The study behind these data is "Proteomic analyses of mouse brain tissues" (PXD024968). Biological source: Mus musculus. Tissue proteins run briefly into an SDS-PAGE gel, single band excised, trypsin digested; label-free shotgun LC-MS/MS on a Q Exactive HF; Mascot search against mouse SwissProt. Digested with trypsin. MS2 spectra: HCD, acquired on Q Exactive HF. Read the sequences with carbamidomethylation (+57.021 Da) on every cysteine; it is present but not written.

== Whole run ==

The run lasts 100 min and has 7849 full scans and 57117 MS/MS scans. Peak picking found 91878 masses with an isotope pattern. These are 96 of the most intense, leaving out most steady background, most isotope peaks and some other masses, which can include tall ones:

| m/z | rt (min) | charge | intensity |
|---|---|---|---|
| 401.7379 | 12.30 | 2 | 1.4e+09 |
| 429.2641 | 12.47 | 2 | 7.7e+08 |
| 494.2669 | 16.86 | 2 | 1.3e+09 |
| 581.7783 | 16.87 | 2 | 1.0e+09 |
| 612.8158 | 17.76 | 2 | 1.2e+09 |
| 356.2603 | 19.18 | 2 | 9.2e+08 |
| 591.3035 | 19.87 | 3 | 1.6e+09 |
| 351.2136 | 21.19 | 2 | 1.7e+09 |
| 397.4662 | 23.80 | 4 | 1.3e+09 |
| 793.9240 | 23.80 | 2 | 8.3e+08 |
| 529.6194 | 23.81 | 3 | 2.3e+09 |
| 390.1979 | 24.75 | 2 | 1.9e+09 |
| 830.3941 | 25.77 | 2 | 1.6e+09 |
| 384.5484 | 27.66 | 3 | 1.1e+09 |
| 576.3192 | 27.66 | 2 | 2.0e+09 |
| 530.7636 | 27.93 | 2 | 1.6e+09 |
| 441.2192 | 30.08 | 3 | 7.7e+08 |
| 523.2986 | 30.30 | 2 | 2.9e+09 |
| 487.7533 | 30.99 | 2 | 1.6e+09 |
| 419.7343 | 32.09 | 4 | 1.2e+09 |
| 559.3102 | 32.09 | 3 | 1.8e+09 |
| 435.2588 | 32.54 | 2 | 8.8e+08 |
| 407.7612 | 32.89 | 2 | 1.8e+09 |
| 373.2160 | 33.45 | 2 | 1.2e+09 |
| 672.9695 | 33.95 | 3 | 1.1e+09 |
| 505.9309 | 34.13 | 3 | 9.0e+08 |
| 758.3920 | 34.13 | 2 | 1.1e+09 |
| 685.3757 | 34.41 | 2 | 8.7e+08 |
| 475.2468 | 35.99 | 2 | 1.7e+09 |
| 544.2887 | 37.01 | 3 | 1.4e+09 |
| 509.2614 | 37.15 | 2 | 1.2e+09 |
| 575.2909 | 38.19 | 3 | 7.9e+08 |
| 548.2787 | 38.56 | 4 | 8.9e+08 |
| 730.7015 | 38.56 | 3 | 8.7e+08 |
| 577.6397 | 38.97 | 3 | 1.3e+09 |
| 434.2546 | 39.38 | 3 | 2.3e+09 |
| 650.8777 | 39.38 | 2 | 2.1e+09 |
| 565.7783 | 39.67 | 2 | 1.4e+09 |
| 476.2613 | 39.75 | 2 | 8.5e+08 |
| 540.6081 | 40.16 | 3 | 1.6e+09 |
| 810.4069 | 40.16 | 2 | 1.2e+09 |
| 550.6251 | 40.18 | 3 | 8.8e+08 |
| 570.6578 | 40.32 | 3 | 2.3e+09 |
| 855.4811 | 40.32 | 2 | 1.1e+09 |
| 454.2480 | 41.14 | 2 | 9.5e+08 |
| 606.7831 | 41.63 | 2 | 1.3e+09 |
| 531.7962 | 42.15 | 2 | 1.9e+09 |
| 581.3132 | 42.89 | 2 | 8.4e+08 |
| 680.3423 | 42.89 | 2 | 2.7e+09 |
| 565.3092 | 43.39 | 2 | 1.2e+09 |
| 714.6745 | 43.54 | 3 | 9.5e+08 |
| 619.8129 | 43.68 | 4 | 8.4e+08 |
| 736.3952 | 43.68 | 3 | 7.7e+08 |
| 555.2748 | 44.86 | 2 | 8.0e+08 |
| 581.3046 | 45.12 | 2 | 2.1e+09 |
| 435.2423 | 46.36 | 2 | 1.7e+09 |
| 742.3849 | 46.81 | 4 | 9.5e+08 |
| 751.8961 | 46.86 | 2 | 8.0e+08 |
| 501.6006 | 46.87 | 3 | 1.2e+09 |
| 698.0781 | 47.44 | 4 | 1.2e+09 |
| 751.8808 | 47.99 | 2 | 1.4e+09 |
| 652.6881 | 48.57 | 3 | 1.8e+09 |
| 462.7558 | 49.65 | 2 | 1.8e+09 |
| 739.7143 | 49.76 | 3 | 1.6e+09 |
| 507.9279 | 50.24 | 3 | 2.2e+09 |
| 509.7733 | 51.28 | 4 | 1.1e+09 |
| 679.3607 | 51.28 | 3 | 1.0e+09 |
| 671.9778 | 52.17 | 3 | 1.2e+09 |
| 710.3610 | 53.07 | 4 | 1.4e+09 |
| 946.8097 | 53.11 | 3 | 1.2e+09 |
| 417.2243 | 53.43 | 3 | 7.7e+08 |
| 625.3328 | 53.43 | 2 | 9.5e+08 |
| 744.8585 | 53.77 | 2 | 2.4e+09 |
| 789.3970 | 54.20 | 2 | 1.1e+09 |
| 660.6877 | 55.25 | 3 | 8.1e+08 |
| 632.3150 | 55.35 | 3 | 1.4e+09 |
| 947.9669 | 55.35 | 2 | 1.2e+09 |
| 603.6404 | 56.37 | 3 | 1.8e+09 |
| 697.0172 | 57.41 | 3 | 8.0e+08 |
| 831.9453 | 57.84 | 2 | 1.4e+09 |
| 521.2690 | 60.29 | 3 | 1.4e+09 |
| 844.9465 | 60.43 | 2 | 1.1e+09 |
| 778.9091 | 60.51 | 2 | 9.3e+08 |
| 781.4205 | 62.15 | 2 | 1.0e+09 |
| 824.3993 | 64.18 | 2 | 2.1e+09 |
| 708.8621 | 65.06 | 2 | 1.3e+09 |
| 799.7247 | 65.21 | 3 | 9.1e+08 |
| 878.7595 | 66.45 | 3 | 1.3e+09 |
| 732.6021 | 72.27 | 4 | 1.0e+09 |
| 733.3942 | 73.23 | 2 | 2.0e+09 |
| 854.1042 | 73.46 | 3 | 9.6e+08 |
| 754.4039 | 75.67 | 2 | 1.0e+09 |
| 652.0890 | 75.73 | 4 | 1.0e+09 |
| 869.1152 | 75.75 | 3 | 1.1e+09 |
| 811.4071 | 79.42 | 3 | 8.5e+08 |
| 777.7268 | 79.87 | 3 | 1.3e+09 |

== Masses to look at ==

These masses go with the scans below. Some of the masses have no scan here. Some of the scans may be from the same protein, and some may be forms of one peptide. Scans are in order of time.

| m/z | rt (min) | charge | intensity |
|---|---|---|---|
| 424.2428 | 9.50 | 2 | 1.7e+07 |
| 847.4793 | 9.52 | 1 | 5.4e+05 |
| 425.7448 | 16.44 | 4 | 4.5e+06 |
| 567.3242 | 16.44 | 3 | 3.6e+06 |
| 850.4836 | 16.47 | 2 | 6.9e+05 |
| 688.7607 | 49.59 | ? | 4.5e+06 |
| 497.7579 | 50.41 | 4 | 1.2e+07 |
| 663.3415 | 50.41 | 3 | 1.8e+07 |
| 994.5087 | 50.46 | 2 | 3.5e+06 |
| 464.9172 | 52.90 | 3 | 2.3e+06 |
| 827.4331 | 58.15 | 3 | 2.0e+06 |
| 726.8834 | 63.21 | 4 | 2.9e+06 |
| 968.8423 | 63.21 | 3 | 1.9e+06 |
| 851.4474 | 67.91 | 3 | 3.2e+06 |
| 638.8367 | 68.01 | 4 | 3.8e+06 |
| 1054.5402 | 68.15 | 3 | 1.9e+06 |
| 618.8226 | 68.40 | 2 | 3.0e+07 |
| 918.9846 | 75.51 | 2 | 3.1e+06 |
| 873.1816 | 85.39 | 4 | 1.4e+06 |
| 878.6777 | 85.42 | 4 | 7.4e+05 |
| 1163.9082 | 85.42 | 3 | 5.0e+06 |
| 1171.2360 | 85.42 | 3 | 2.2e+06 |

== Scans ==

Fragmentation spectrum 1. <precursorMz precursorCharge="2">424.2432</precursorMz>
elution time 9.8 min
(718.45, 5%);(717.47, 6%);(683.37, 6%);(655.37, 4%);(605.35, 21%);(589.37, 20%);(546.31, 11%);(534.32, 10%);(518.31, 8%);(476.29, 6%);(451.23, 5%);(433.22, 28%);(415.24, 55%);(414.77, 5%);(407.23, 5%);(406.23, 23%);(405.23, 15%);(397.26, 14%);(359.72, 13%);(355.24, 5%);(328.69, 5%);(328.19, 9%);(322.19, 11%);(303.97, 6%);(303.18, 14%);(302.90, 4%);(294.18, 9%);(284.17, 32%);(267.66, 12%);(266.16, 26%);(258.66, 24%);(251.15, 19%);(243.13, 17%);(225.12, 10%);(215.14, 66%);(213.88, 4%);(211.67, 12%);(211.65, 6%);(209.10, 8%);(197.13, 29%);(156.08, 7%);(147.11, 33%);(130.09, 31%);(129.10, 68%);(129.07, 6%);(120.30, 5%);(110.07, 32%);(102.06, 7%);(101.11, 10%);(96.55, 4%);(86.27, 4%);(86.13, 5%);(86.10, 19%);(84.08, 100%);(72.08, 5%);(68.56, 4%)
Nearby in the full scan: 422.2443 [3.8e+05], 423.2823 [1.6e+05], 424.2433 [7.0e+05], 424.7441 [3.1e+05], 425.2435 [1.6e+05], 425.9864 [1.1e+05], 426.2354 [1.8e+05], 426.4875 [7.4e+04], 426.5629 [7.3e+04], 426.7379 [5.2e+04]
Interpretation: ELAHIHK
Probability correct: 99%
From: Myosin-binding protein H (Mybph, P70402)
Ions assigned: {"imm(K-NH3)": 84.08, "y1-H2O": 129.10, "a2": 215.14, "precursor-H2O++": 415.24, "y1": 147.11, "imm(H)": 110.07, "y2": 284.17, "y1-NH3": 130.09, "b4-H2O": 433.22, "y2-H2O": 266.16, "y5": 605.35, "int. HI": 251.15, "imm(L/I)": 86.10, "b2": 243.13, "y3": 397.26, "y5++": 303.18, "y6++": 359.72, "y4++": 267.66, "b5-H2O": 546.31, "int. LAH": 322.19, "b2-H2O": 225.12, "imm(K)": 101.11, "y4": 534.32, "int. AH": 209.10, "a1": 102.06, "b6-H2O": 683.37, "b4": 451.23}

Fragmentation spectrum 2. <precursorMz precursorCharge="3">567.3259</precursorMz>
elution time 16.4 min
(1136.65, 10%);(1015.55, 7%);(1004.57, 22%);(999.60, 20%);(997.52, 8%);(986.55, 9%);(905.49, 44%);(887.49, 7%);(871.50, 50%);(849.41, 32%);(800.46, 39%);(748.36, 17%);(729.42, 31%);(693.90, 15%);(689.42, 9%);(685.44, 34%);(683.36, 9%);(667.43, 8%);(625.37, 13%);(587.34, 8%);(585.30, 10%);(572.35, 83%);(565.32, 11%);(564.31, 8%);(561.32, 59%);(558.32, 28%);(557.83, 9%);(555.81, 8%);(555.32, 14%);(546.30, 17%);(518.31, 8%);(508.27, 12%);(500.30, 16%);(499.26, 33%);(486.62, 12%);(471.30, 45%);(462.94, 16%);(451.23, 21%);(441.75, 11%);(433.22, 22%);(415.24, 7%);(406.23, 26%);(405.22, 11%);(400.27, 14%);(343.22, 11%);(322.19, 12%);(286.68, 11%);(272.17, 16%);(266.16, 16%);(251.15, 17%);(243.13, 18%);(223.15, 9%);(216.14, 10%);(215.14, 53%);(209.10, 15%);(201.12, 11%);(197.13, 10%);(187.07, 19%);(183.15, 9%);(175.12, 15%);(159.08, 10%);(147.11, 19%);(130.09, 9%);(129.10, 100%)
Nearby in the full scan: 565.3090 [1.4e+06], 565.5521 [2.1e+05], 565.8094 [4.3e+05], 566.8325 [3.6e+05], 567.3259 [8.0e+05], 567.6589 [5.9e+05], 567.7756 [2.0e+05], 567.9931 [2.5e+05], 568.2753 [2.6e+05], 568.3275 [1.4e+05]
Relative to scan 1, this peptide measures about 852.48 Da heavier. The peaks in common include that scan's b2 and b4. Shifted by that mass, divided by the ion's charge: that scan's y1 to 999.60 (y9 here), y2 to 1136.65 (y10 here), y4++ to 693.90 (y12++ here), y5++ to 729.42 (y13++ here).
Interpretation: ELAHIHKADITAKPR
Probability correct: 99%
From: Myosin-binding protein H (Mybph, P70402)
Ions assigned: {"y5": 572.35, "precursor-H2O+++": 561.32, "a2": 215.14, "y8": 871.50, "y4": 471.30, "y7": 800.46, "y6": 685.44, "b9-H2O++": 499.26, "y13++": 729.42, "b7-H2O++": 406.23, "b4-H2O": 433.22, "b4": 451.23, "y9": 999.60, "int. AD": 187.07, "b2": 243.13, "int. HI": 251.15, "b5-H2O": 546.30, "y12+++": 462.94, "y9++": 500.30, "y2": 272.17, "int. HK": 266.16, "y1": 175.12, "int. AH": 209.10, "y12++": 693.90, "y3": 400.27, "y5-NH3": 555.32, "y11++": 625.37, "int. LAH": 322.19, "y13+++": 486.62, "b9++": 508.27, "b8-H2O++": 441.75, "y6++": 343.22, "y5++": 286.68, "y10": 1136.65, "int. AD-CO": 159.08, "b6-H2O": 683.36, "int. HI-CO": 223.15, "b10-H2O++": 555.81, "b5": 564.31, "y6-H2O": 667.43, "b9-H2O": 997.52, "b9": 1015.55, "b7++": 415.24}

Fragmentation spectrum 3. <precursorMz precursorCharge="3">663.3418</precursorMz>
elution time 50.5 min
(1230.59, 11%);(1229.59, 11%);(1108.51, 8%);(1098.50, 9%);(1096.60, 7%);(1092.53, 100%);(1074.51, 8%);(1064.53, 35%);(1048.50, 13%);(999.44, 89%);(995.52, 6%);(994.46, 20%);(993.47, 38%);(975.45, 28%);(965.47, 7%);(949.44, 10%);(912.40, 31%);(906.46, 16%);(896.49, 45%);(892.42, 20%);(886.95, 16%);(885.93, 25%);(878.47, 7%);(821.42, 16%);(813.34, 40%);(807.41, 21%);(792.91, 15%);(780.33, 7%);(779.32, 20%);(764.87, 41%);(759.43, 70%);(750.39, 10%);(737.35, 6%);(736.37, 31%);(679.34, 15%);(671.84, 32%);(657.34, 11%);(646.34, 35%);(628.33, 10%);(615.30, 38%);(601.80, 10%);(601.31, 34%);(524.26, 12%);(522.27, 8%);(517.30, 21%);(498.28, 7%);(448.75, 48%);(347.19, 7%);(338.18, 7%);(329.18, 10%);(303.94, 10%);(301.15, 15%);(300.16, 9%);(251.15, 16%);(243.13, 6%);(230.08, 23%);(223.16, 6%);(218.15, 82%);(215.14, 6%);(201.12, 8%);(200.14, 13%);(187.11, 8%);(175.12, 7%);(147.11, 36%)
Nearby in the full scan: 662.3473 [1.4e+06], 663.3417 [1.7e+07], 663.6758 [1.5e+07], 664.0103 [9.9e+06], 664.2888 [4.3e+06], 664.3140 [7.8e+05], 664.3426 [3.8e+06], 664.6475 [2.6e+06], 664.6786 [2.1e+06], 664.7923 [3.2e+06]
Interpretation: ADSGRYELTVHLEGLEAK
Probability correct: 99%
From: Myosin-binding protein H (Mybph, P70402)
Ions assigned: {"b10": 1092.53, "y2": 218.15, "y7": 759.43, "y8++": 448.75, "y8": 896.49, "b14++": 764.87, "b11++": 615.30, "b9": 993.47, "y1": 147.11, "a10": 1064.53, "y6": 646.34, "b12++": 671.84, "b13++": 736.37, "b9-H2O": 975.45, "b16++": 885.93, "y5": 517.30, "b8": 892.42, "int. HL": 251.15, "b15++": 821.42, "y2-H2O": 200.14, "b11 M+1": 1230.59, "b11": 1229.59, "precursor-H2O+++": 657.34, "y6-H2O": 628.33, "y3-H2O": 329.18, "int. LEG": 300.16, "y2-NH3": 201.12, "y8-H2O": 878.47, "y9++": 498.28, "a9": 965.47, "int. TVH": 338.18, "y3": 347.19, "y10": 1096.60, "int. EL": 243.13, "int. LT": 215.14, "int. HL-CO": 223.16}

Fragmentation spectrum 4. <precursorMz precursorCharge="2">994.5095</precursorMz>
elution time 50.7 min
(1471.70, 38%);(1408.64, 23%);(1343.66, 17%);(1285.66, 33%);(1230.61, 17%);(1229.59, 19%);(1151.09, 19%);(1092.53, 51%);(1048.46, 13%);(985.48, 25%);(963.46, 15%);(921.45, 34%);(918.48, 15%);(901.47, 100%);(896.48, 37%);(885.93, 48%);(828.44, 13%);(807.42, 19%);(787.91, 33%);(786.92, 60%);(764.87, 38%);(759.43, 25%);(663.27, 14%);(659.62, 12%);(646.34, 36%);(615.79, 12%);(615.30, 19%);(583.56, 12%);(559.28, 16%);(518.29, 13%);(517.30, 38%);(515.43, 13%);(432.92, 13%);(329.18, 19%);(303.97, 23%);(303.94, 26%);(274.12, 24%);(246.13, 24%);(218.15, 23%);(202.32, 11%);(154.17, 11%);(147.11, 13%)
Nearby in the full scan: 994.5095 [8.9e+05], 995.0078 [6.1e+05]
Same neutral mass as scan 3, at another charge and at about the same time. Shared peaks include that scan's b14++, b16++, y1, y2, y5, y6, y7 and y8.
Interpretation: ADSGRYELTVHLEGLEAK
Probability correct: 90%
From: Myosin-binding protein H (Mybph, P70402)
Ions assigned: {"y16++": 901.47, "b10": 1092.53, "b16++": 885.93, "y5": 517.30, "b13": 1471.70, "b14++": 764.87, "y8": 896.48, "y6": 646.34, "b17++": 921.45, "y7": 759.43, "y2": 218.15, "b11": 1229.59, "b11++": 615.30, "y3-H2O": 329.18, "y1": 147.11}

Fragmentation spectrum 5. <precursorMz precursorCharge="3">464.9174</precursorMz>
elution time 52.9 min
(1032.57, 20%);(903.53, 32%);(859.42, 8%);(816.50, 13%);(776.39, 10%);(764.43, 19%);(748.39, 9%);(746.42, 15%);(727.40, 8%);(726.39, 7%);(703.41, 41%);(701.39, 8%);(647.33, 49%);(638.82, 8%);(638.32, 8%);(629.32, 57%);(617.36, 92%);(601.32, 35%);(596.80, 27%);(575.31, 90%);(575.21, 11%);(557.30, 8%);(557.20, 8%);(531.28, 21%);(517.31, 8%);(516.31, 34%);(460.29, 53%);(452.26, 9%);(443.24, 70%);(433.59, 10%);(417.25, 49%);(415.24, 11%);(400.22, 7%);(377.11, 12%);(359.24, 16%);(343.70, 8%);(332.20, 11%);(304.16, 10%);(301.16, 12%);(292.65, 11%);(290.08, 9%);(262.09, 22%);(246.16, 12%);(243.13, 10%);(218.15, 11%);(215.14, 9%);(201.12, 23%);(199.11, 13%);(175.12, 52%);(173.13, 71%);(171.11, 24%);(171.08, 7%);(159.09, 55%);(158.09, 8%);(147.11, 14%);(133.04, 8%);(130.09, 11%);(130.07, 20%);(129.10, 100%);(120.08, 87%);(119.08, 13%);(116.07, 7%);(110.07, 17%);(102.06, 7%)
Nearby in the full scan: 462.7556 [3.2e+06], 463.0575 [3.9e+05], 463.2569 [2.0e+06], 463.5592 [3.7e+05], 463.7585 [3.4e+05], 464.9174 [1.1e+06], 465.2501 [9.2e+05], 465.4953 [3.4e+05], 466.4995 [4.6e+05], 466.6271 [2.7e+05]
Interpretation: RTGQWFTVLER
Probability correct: 99%
From: Myosin-binding protein H (Mybph, P70402)
Ions assigned: {"y5": 617.36, "imm(F)": 120.08, "b4": 443.24, "b5": 629.32, "imm(W)": 159.09, "y1": 175.12, "y3": 417.25, "a5": 601.32, "y4": 516.31, "y8-NH3++": 531.28, "y6": 764.43, "y6-H2O": 746.42, "a4": 415.24, "y2": 304.16, "b6": 776.39, "a6": 748.39, "b7-H2O": 859.42, "b3++": 158.09, "y3-NH3": 400.22, "imm(E)": 102.06}

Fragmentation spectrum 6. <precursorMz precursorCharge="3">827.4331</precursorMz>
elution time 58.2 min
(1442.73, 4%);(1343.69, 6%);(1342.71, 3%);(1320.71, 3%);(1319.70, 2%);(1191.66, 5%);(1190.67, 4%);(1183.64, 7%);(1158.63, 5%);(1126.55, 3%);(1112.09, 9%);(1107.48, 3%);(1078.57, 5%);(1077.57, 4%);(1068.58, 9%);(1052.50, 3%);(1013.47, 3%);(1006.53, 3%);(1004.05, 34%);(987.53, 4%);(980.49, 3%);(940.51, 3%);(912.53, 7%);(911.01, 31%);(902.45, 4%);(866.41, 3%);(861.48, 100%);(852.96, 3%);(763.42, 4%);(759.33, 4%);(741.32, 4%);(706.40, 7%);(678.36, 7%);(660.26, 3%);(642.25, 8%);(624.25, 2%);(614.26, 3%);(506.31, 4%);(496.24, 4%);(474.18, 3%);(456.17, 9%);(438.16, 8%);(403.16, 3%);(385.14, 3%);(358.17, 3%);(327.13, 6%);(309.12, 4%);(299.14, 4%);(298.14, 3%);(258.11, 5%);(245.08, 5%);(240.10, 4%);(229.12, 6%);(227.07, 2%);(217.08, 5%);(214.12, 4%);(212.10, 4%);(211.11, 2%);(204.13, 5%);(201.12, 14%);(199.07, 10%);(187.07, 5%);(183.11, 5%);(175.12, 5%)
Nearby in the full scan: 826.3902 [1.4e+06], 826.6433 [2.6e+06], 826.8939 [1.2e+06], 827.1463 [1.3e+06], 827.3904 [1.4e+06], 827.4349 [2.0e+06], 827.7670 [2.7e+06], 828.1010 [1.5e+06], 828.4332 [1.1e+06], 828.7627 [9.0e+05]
Interpretation: EGASEWVPVNPRPVMVTQQTVR
Probability correct: 90%
From: Myosin-binding protein H (Mybph, P70402)
Ions assigned: {"y15++": 861.48, "y17++": 1004.05, "y16++": 911.01, "int. VT": 201.12, "int. SE-H2O": 199.07, "y18++": 1068.58, "y19++": 1112.09, "b5-H2O": 456.17, "b6-H2O": 642.25, "y12++": 706.40, "b4-H2O": 327.13, "y10": 1158.63, "int. SE": 217.08, "y1": 175.12, "int. VT-H2O": 183.11, "b3": 258.11, "b2": 187.07, "y13++": 763.42, "b7": 759.33, "int. VN": 214.12, "b3-H2O": 240.10, "b7-H2O": 741.32, "int. NP": 212.10, "int. SEW": 403.16, "b5": 474.18, "b6": 660.26, "b18-H2O++": 980.49, "int. TQQ": 358.17, "y15-NH3++": 852.96}

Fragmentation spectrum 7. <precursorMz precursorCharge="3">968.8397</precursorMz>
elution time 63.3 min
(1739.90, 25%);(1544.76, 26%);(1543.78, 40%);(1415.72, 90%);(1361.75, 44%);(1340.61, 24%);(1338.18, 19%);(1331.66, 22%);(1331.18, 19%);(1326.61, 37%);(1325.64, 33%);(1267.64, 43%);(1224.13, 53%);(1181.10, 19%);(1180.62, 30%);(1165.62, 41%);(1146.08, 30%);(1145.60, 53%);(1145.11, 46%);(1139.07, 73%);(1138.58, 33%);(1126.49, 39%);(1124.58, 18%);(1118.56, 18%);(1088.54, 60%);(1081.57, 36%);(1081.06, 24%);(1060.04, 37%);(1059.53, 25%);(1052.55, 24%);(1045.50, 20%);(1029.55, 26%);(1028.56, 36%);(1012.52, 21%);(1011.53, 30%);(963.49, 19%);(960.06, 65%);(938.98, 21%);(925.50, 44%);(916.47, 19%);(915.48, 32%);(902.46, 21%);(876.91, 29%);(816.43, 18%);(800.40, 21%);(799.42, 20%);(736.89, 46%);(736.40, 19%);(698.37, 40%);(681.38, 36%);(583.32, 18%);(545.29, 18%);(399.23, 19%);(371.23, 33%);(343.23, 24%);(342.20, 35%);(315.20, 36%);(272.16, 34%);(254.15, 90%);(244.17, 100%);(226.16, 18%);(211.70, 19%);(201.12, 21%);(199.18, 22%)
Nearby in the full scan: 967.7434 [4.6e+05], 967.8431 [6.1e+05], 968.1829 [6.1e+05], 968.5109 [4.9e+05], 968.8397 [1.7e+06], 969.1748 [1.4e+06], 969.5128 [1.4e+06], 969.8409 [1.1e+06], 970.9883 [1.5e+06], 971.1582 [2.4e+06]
Interpretation: VTAVSSAGAGPPAVLDQPVHIQEITEAPK with a sodium ion in place of a proton (+21.982 Da); the site is not settled
Probability correct: 90%
From: Myosin-binding protein H (Mybph, P70402)
Ions assigned: {"y2": 244.17, "b3-H2O": 254.15, "b16": 1415.72, "y24++": 1224.13, "y22++": 1145.11, "y13-NH3++": 736.89, "y12": 1361.75, "y25++": 1267.64, "b14": 1165.62, "b17": 1543.78, "y20++ M+1": 1081.57, "y12++": 681.38, "y9": 1028.56, "y3": 315.20, "b3": 272.16, "b4": 371.23, "y8": 915.48, "b24++": 1180.62, "y9-NH3": 1011.53, "b19": 1739.90, "y20++": 1081.06, "a4": 343.23, "y19++": 1052.55, "b2": 201.12, "b20++": 938.98, "y13-H2O++": 736.40, "b27++": 1331.18, "b6": 545.29, "y10++": 583.32, "y2-H2O": 226.16}

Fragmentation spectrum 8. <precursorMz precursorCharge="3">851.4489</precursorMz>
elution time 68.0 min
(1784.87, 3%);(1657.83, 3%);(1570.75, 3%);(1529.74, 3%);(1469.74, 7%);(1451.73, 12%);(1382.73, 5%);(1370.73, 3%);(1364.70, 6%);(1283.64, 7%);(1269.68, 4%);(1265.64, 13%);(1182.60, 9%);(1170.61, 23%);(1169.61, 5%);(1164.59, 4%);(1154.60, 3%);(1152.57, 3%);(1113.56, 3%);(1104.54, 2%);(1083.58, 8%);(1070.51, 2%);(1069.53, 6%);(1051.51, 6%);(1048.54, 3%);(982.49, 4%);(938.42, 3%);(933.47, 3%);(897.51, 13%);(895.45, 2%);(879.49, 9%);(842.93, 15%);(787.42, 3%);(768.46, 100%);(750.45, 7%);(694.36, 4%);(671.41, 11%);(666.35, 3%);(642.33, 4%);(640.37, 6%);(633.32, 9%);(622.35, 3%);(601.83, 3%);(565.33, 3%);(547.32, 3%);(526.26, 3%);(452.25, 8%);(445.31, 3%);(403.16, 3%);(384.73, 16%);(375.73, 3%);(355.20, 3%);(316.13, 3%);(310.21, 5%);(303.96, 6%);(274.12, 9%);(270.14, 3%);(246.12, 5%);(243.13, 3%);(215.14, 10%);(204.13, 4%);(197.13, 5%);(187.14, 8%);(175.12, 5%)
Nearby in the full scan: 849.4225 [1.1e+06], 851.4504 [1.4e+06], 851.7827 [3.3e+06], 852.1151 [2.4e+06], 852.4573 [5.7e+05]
Interpretation: LTLEDVSHSSLTVSWEPPEKLGK
Probability correct: 99%
From: Myosin-binding protein H (Mybph, P70402)
Ions assigned: {"y7": 768.46, "y10": 1170.61, "y7++": 384.73, "b12-H2O": 1265.64, "y8": 897.51, "b14-H2O": 1451.73, "y6": 671.41, "b2": 215.14, "b11": 1182.60, "y8-H2O": 879.49, "int. SW": 274.12, "b12-H2O++": 633.32, "int. PPEK": 452.25, "y9": 1083.58, "a2": 187.14, "y7-H2O": 750.45, "b14": 1469.74, "b12": 1283.64, "b10": 1069.53, "b13-H2O": 1364.70, "b10-H2O": 1051.51, "b2-H2O": 197.13, "y21++": 1169.61, "b3-H2O": 310.21, "b13": 1382.73, "int. SW-CO": 246.12, "y2": 204.13, "b11-H2O": 1164.59, "b9": 982.49, "y11": 1269.68, "b12++": 642.33, "b16": 1784.87, "b10-H2O++": 526.26, "int. LE": 243.13, "y7-H2O++": 375.73, "y4": 445.31, "int. PPEKL": 565.33, "int. SWE": 403.16, "int. PEK": 355.20, "y19++": 1048.54, "int. WE": 316.13, "y12": 1370.73, "a11": 1154.60, "b8": 895.45, "y20-NH3++": 1104.54}

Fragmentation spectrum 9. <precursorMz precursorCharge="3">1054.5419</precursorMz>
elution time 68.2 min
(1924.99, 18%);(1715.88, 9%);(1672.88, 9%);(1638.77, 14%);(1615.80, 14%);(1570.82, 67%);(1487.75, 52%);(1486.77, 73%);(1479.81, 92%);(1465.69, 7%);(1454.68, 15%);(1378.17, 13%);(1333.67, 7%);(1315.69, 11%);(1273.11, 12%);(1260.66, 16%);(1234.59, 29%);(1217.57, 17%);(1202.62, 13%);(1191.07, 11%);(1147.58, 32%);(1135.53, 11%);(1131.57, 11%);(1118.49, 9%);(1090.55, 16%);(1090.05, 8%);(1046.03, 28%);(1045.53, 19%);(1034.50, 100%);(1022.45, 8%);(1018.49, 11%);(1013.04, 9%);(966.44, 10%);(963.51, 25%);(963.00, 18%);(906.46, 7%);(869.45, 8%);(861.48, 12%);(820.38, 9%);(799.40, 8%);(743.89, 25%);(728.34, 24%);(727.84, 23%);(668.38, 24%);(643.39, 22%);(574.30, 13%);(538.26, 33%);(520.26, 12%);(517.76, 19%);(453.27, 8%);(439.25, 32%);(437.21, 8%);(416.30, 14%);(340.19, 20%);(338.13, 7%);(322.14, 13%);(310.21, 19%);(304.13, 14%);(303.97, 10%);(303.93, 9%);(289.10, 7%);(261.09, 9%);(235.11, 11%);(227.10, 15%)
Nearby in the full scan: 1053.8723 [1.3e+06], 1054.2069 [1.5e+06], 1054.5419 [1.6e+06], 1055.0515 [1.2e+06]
Interpretation: unidentified

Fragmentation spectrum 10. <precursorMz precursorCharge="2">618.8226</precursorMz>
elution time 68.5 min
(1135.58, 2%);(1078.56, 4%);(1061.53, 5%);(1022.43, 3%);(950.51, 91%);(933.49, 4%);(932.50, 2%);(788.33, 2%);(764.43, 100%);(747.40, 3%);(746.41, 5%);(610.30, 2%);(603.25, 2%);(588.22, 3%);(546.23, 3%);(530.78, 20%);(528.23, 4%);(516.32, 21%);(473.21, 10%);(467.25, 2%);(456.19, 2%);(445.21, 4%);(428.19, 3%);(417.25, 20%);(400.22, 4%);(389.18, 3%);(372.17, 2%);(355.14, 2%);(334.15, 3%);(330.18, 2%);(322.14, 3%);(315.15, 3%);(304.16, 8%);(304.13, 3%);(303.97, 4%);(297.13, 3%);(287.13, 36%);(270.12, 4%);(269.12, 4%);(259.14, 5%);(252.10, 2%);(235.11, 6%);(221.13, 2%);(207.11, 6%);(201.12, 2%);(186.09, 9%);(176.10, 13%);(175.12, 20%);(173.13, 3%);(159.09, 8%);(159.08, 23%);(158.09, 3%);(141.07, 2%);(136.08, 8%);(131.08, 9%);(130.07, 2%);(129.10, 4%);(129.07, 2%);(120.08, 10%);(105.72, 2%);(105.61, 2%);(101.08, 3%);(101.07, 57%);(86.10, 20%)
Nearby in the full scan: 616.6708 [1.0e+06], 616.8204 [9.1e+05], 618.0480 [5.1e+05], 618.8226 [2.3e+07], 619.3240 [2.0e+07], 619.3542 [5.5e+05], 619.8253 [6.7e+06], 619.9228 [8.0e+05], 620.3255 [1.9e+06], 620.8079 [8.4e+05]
Relative to scan 5, this peptide measures about 156.10 Da lighter. Shared peaks include scan 5's y1, y2, y3, y4 and y6. Shifted by that mass: scan 5's b4 to 287.13 (b3 here), b5 to 473.21 (b4 here).
Interpretation: TGQWFTVLER
Probability correct: 99%
From: Myosin-binding protein H (Mybph, P70402)
Ions assigned: {"y6": 764.43, "y7": 950.51, "imm(Q)": 101.07, "b3": 287.13, "b2": 159.08, "y4": 516.32, "imm(L/I)": 86.10, "y1": 175.12, "y3": 417.25, "y8-H2O++": 530.78, "imm(F)": 120.08, "b4": 473.21, "int. GQ": 186.09, "a2": 131.08, "y2": 304.16, "imm(W)": 159.09, "y6-H2O": 746.41, "a3": 259.14, "y8-NH3": 1061.53, "b8": 933.49, "y3-NH3": 400.22, "y8": 1078.56, "b3-H2O": 269.12, "int. QW": 315.15, "y1-NH3": 158.09, "int. TV-CO": 173.13, "y6-NH3": 747.40, "int. WF": 334.15, "b2-H2O": 141.07, "y7-H2O": 932.50, "y7-NH3++": 467.25, "int. GQW": 372.17, "precursor-NH3++": 610.30, "b4-NH3": 456.19, "y9": 1135.58, "b5-NH3": 603.25, "int. TV": 201.12}

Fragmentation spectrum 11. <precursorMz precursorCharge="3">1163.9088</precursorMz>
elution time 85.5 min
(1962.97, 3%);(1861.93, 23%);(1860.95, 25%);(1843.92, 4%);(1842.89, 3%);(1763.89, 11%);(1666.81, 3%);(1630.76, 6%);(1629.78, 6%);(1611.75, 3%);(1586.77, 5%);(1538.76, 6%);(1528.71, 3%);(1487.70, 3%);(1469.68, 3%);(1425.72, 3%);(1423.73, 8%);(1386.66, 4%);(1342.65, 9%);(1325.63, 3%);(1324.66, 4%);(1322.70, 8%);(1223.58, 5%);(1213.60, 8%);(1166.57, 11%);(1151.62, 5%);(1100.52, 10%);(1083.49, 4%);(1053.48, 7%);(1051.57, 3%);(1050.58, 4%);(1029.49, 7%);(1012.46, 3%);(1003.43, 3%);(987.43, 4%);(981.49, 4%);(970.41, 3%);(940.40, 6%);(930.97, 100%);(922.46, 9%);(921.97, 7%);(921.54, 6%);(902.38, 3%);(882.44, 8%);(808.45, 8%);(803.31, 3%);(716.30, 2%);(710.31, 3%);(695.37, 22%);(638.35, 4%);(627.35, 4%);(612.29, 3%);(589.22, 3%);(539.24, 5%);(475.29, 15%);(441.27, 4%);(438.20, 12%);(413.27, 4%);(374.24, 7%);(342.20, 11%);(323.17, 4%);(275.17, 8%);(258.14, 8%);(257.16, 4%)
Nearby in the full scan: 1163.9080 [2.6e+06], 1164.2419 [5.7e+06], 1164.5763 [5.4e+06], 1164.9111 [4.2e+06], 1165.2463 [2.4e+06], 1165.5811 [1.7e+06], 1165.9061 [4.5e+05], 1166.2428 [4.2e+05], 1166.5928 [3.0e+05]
Interpretation: LLDVWGCNAALEWTPPQDTGNTELLGYTVQK
Probability correct: 99%
From: Myosin-binding protein H (Mybph, P70402)
Ions assigned: {"y17++": 930.97, "y17": 1860.95, "y6": 695.37, "y4": 475.29, "int. PPQD": 438.20, "b3": 342.20, "y16": 1763.89, "b10": 1100.52, "y17-NH3++": 922.46, "b12": 1342.65, "y13": 1423.73, "y7": 808.45, "y16++": 882.44, "y12": 1322.70, "y2-NH3": 258.14, "y2": 275.17, "b11": 1213.60, "b9": 1029.49, "y3": 374.24, "y17-H2O++": 921.97, "y8": 921.54, "y14": 1538.76, "b14": 1629.78, "y10": 1151.62, "int. PPQDT": 539.24, "y18++": 981.49, "b10-NH3": 1083.49, "y17-NH3": 1843.92, "y2-H2O": 257.16, "y5": 638.35, "int. PPQ": 323.17, "b4": 441.27, "y9": 1050.58, "a4": 413.27, "b5": 627.35, "b14-H2O": 1611.75, "b9-NH3": 1012.46, "b12-NH3": 1325.63, "y15": 1666.81, "b13": 1528.71}

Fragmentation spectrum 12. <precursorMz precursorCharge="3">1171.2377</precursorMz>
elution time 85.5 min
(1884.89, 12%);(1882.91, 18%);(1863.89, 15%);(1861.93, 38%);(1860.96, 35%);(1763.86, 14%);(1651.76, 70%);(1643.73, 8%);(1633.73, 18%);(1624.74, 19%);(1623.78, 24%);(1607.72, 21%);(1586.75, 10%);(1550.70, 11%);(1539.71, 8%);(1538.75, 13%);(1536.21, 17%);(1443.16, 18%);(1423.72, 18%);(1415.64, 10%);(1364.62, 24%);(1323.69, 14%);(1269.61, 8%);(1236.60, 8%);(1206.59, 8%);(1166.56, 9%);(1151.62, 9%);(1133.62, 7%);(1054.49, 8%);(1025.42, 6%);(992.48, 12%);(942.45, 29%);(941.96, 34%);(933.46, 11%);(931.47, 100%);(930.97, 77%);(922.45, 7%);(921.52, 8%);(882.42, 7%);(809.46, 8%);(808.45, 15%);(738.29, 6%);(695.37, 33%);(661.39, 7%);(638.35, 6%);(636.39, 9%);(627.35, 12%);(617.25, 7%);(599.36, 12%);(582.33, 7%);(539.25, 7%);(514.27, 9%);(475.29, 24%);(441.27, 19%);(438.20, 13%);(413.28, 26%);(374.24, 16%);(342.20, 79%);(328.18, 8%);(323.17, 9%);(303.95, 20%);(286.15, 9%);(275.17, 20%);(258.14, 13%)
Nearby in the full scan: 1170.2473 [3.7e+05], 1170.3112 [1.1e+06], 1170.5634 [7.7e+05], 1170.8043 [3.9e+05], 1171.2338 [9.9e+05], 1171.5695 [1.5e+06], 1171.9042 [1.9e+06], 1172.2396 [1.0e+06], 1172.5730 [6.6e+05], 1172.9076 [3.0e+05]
Compared with scan 11, this peptide measures about 21.99 Da heavier. Shared peaks include scan 11's y7, y8, y10, y13, y14, y16, y17 and y17++. Moved by the same mass: scan 11's b12 to 1364.62, b13 to 1550.70, b14 to 1651.76.
Interpretation: LLDVWGCNAALEWTPPQDTGNTELLGYTVQK plus a sodium ion in place of a proton (+21.982 Da), site not determined
Probability correct: 90%
From: Myosin-binding protein H (Mybph, P70402)
Ions assigned: {"y17++ M+1": 931.47, "b3": 342.20, "y17++": 930.97, "b14": 1651.76, "y17": 1860.96, "y6": 695.37, "a4": 413.28, "b12": 1364.62, "y4": 475.29, "y2": 275.17, "b4": 441.27, "y13": 1423.72, "b14-H2O": 1633.73, "y26++": 1443.16, "y27++": 1536.21, "y3": 374.24, "y7": 808.45, "y16": 1763.86, "y14": 1538.75, "y2-NH3": 258.14, "a5": 599.36, "b5": 627.35, "b13": 1550.70, "int. PPQ": 323.17, "y10": 1151.62, "int. LDVW": 514.27, "int. VW": 286.15, "y8": 921.52, "y21++": 1206.59, "int. LDV": 328.18, "int. PPQDT": 539.25, "y17-NH3++": 922.45, "y10-H2O": 1133.62, "y5": 638.35}

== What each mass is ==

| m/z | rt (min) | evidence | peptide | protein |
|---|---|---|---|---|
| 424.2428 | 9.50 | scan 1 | ELAHIHK | Mybph |
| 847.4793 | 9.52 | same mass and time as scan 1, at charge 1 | ELAHIHK | Mybph |
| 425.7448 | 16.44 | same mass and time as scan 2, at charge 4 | ELAHIHKADITAKPR | Mybph |
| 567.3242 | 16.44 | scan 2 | ELAHIHKADITAKPR | Mybph |
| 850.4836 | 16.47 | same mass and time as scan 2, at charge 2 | ELAHIHKADITAKPR | Mybph |
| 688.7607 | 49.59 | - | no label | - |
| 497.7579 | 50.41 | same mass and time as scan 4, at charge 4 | ADSGRYELTVHLEGLEAK | Mybph |
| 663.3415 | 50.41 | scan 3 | ADSGRYELTVHLEGLEAK | Mybph |
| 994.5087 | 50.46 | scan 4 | ADSGRYELTVHLEGLEAK | Mybph |
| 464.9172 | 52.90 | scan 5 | RTGQWFTVLER | Mybph |
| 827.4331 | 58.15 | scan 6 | EGASEWVPVNPRPVMVTQQTVR | Mybph |
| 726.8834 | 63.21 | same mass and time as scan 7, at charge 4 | VTAVSSAGAGPPAVLDQPVHIQEITEAPK, carrying a sodium ion in place of a proton (+21.982 Da) at an undetermined site | Mybph |
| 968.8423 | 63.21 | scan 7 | VTAVSSAGAGPPAVLDQPVHIQEITEAPK + a sodium ion in place of a proton (+21.982 Da) (site open) | Mybph |
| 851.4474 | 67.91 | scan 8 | LTLEDVSHSSLTVSWEPPEKLGK | Mybph |
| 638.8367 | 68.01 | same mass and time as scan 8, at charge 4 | LTLEDVSHSSLTVSWEPPEKLGK | Mybph |
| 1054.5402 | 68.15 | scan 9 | no label | - |
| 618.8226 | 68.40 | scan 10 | TGQWFTVLER | Mybph |
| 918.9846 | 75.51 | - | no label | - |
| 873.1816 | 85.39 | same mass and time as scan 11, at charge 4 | LLDVWGCNAALEWTPPQDTGNTELLGYTVQK | Mybph |
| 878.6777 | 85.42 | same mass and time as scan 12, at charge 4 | LLDVWGCNAALEWTPPQDTGNTELLGYTVQK plus a sodium ion in place of a proton (+21.982 Da), site not determined | Mybph |
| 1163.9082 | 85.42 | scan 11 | LLDVWGCNAALEWTPPQDTGNTELLGYTVQK | Mybph |
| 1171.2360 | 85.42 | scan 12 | LLDVWGCNAALEWTPPQDTGNTELLGYTVQK and a sodium ion in place of a proton (+21.982 Da), position not fixed by the fragments | Mybph |

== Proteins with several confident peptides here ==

- Scans 1, 2, 3, 4, 5, 6, 7, 8, 10, 11 and 12: 9 peptides of Myosin-binding protein H (Mybph, P70402). These scans cover residues 83-105, 118-139, 151-179, 245-262, 281-311, 315-325 and 363-377 of its 483 residues.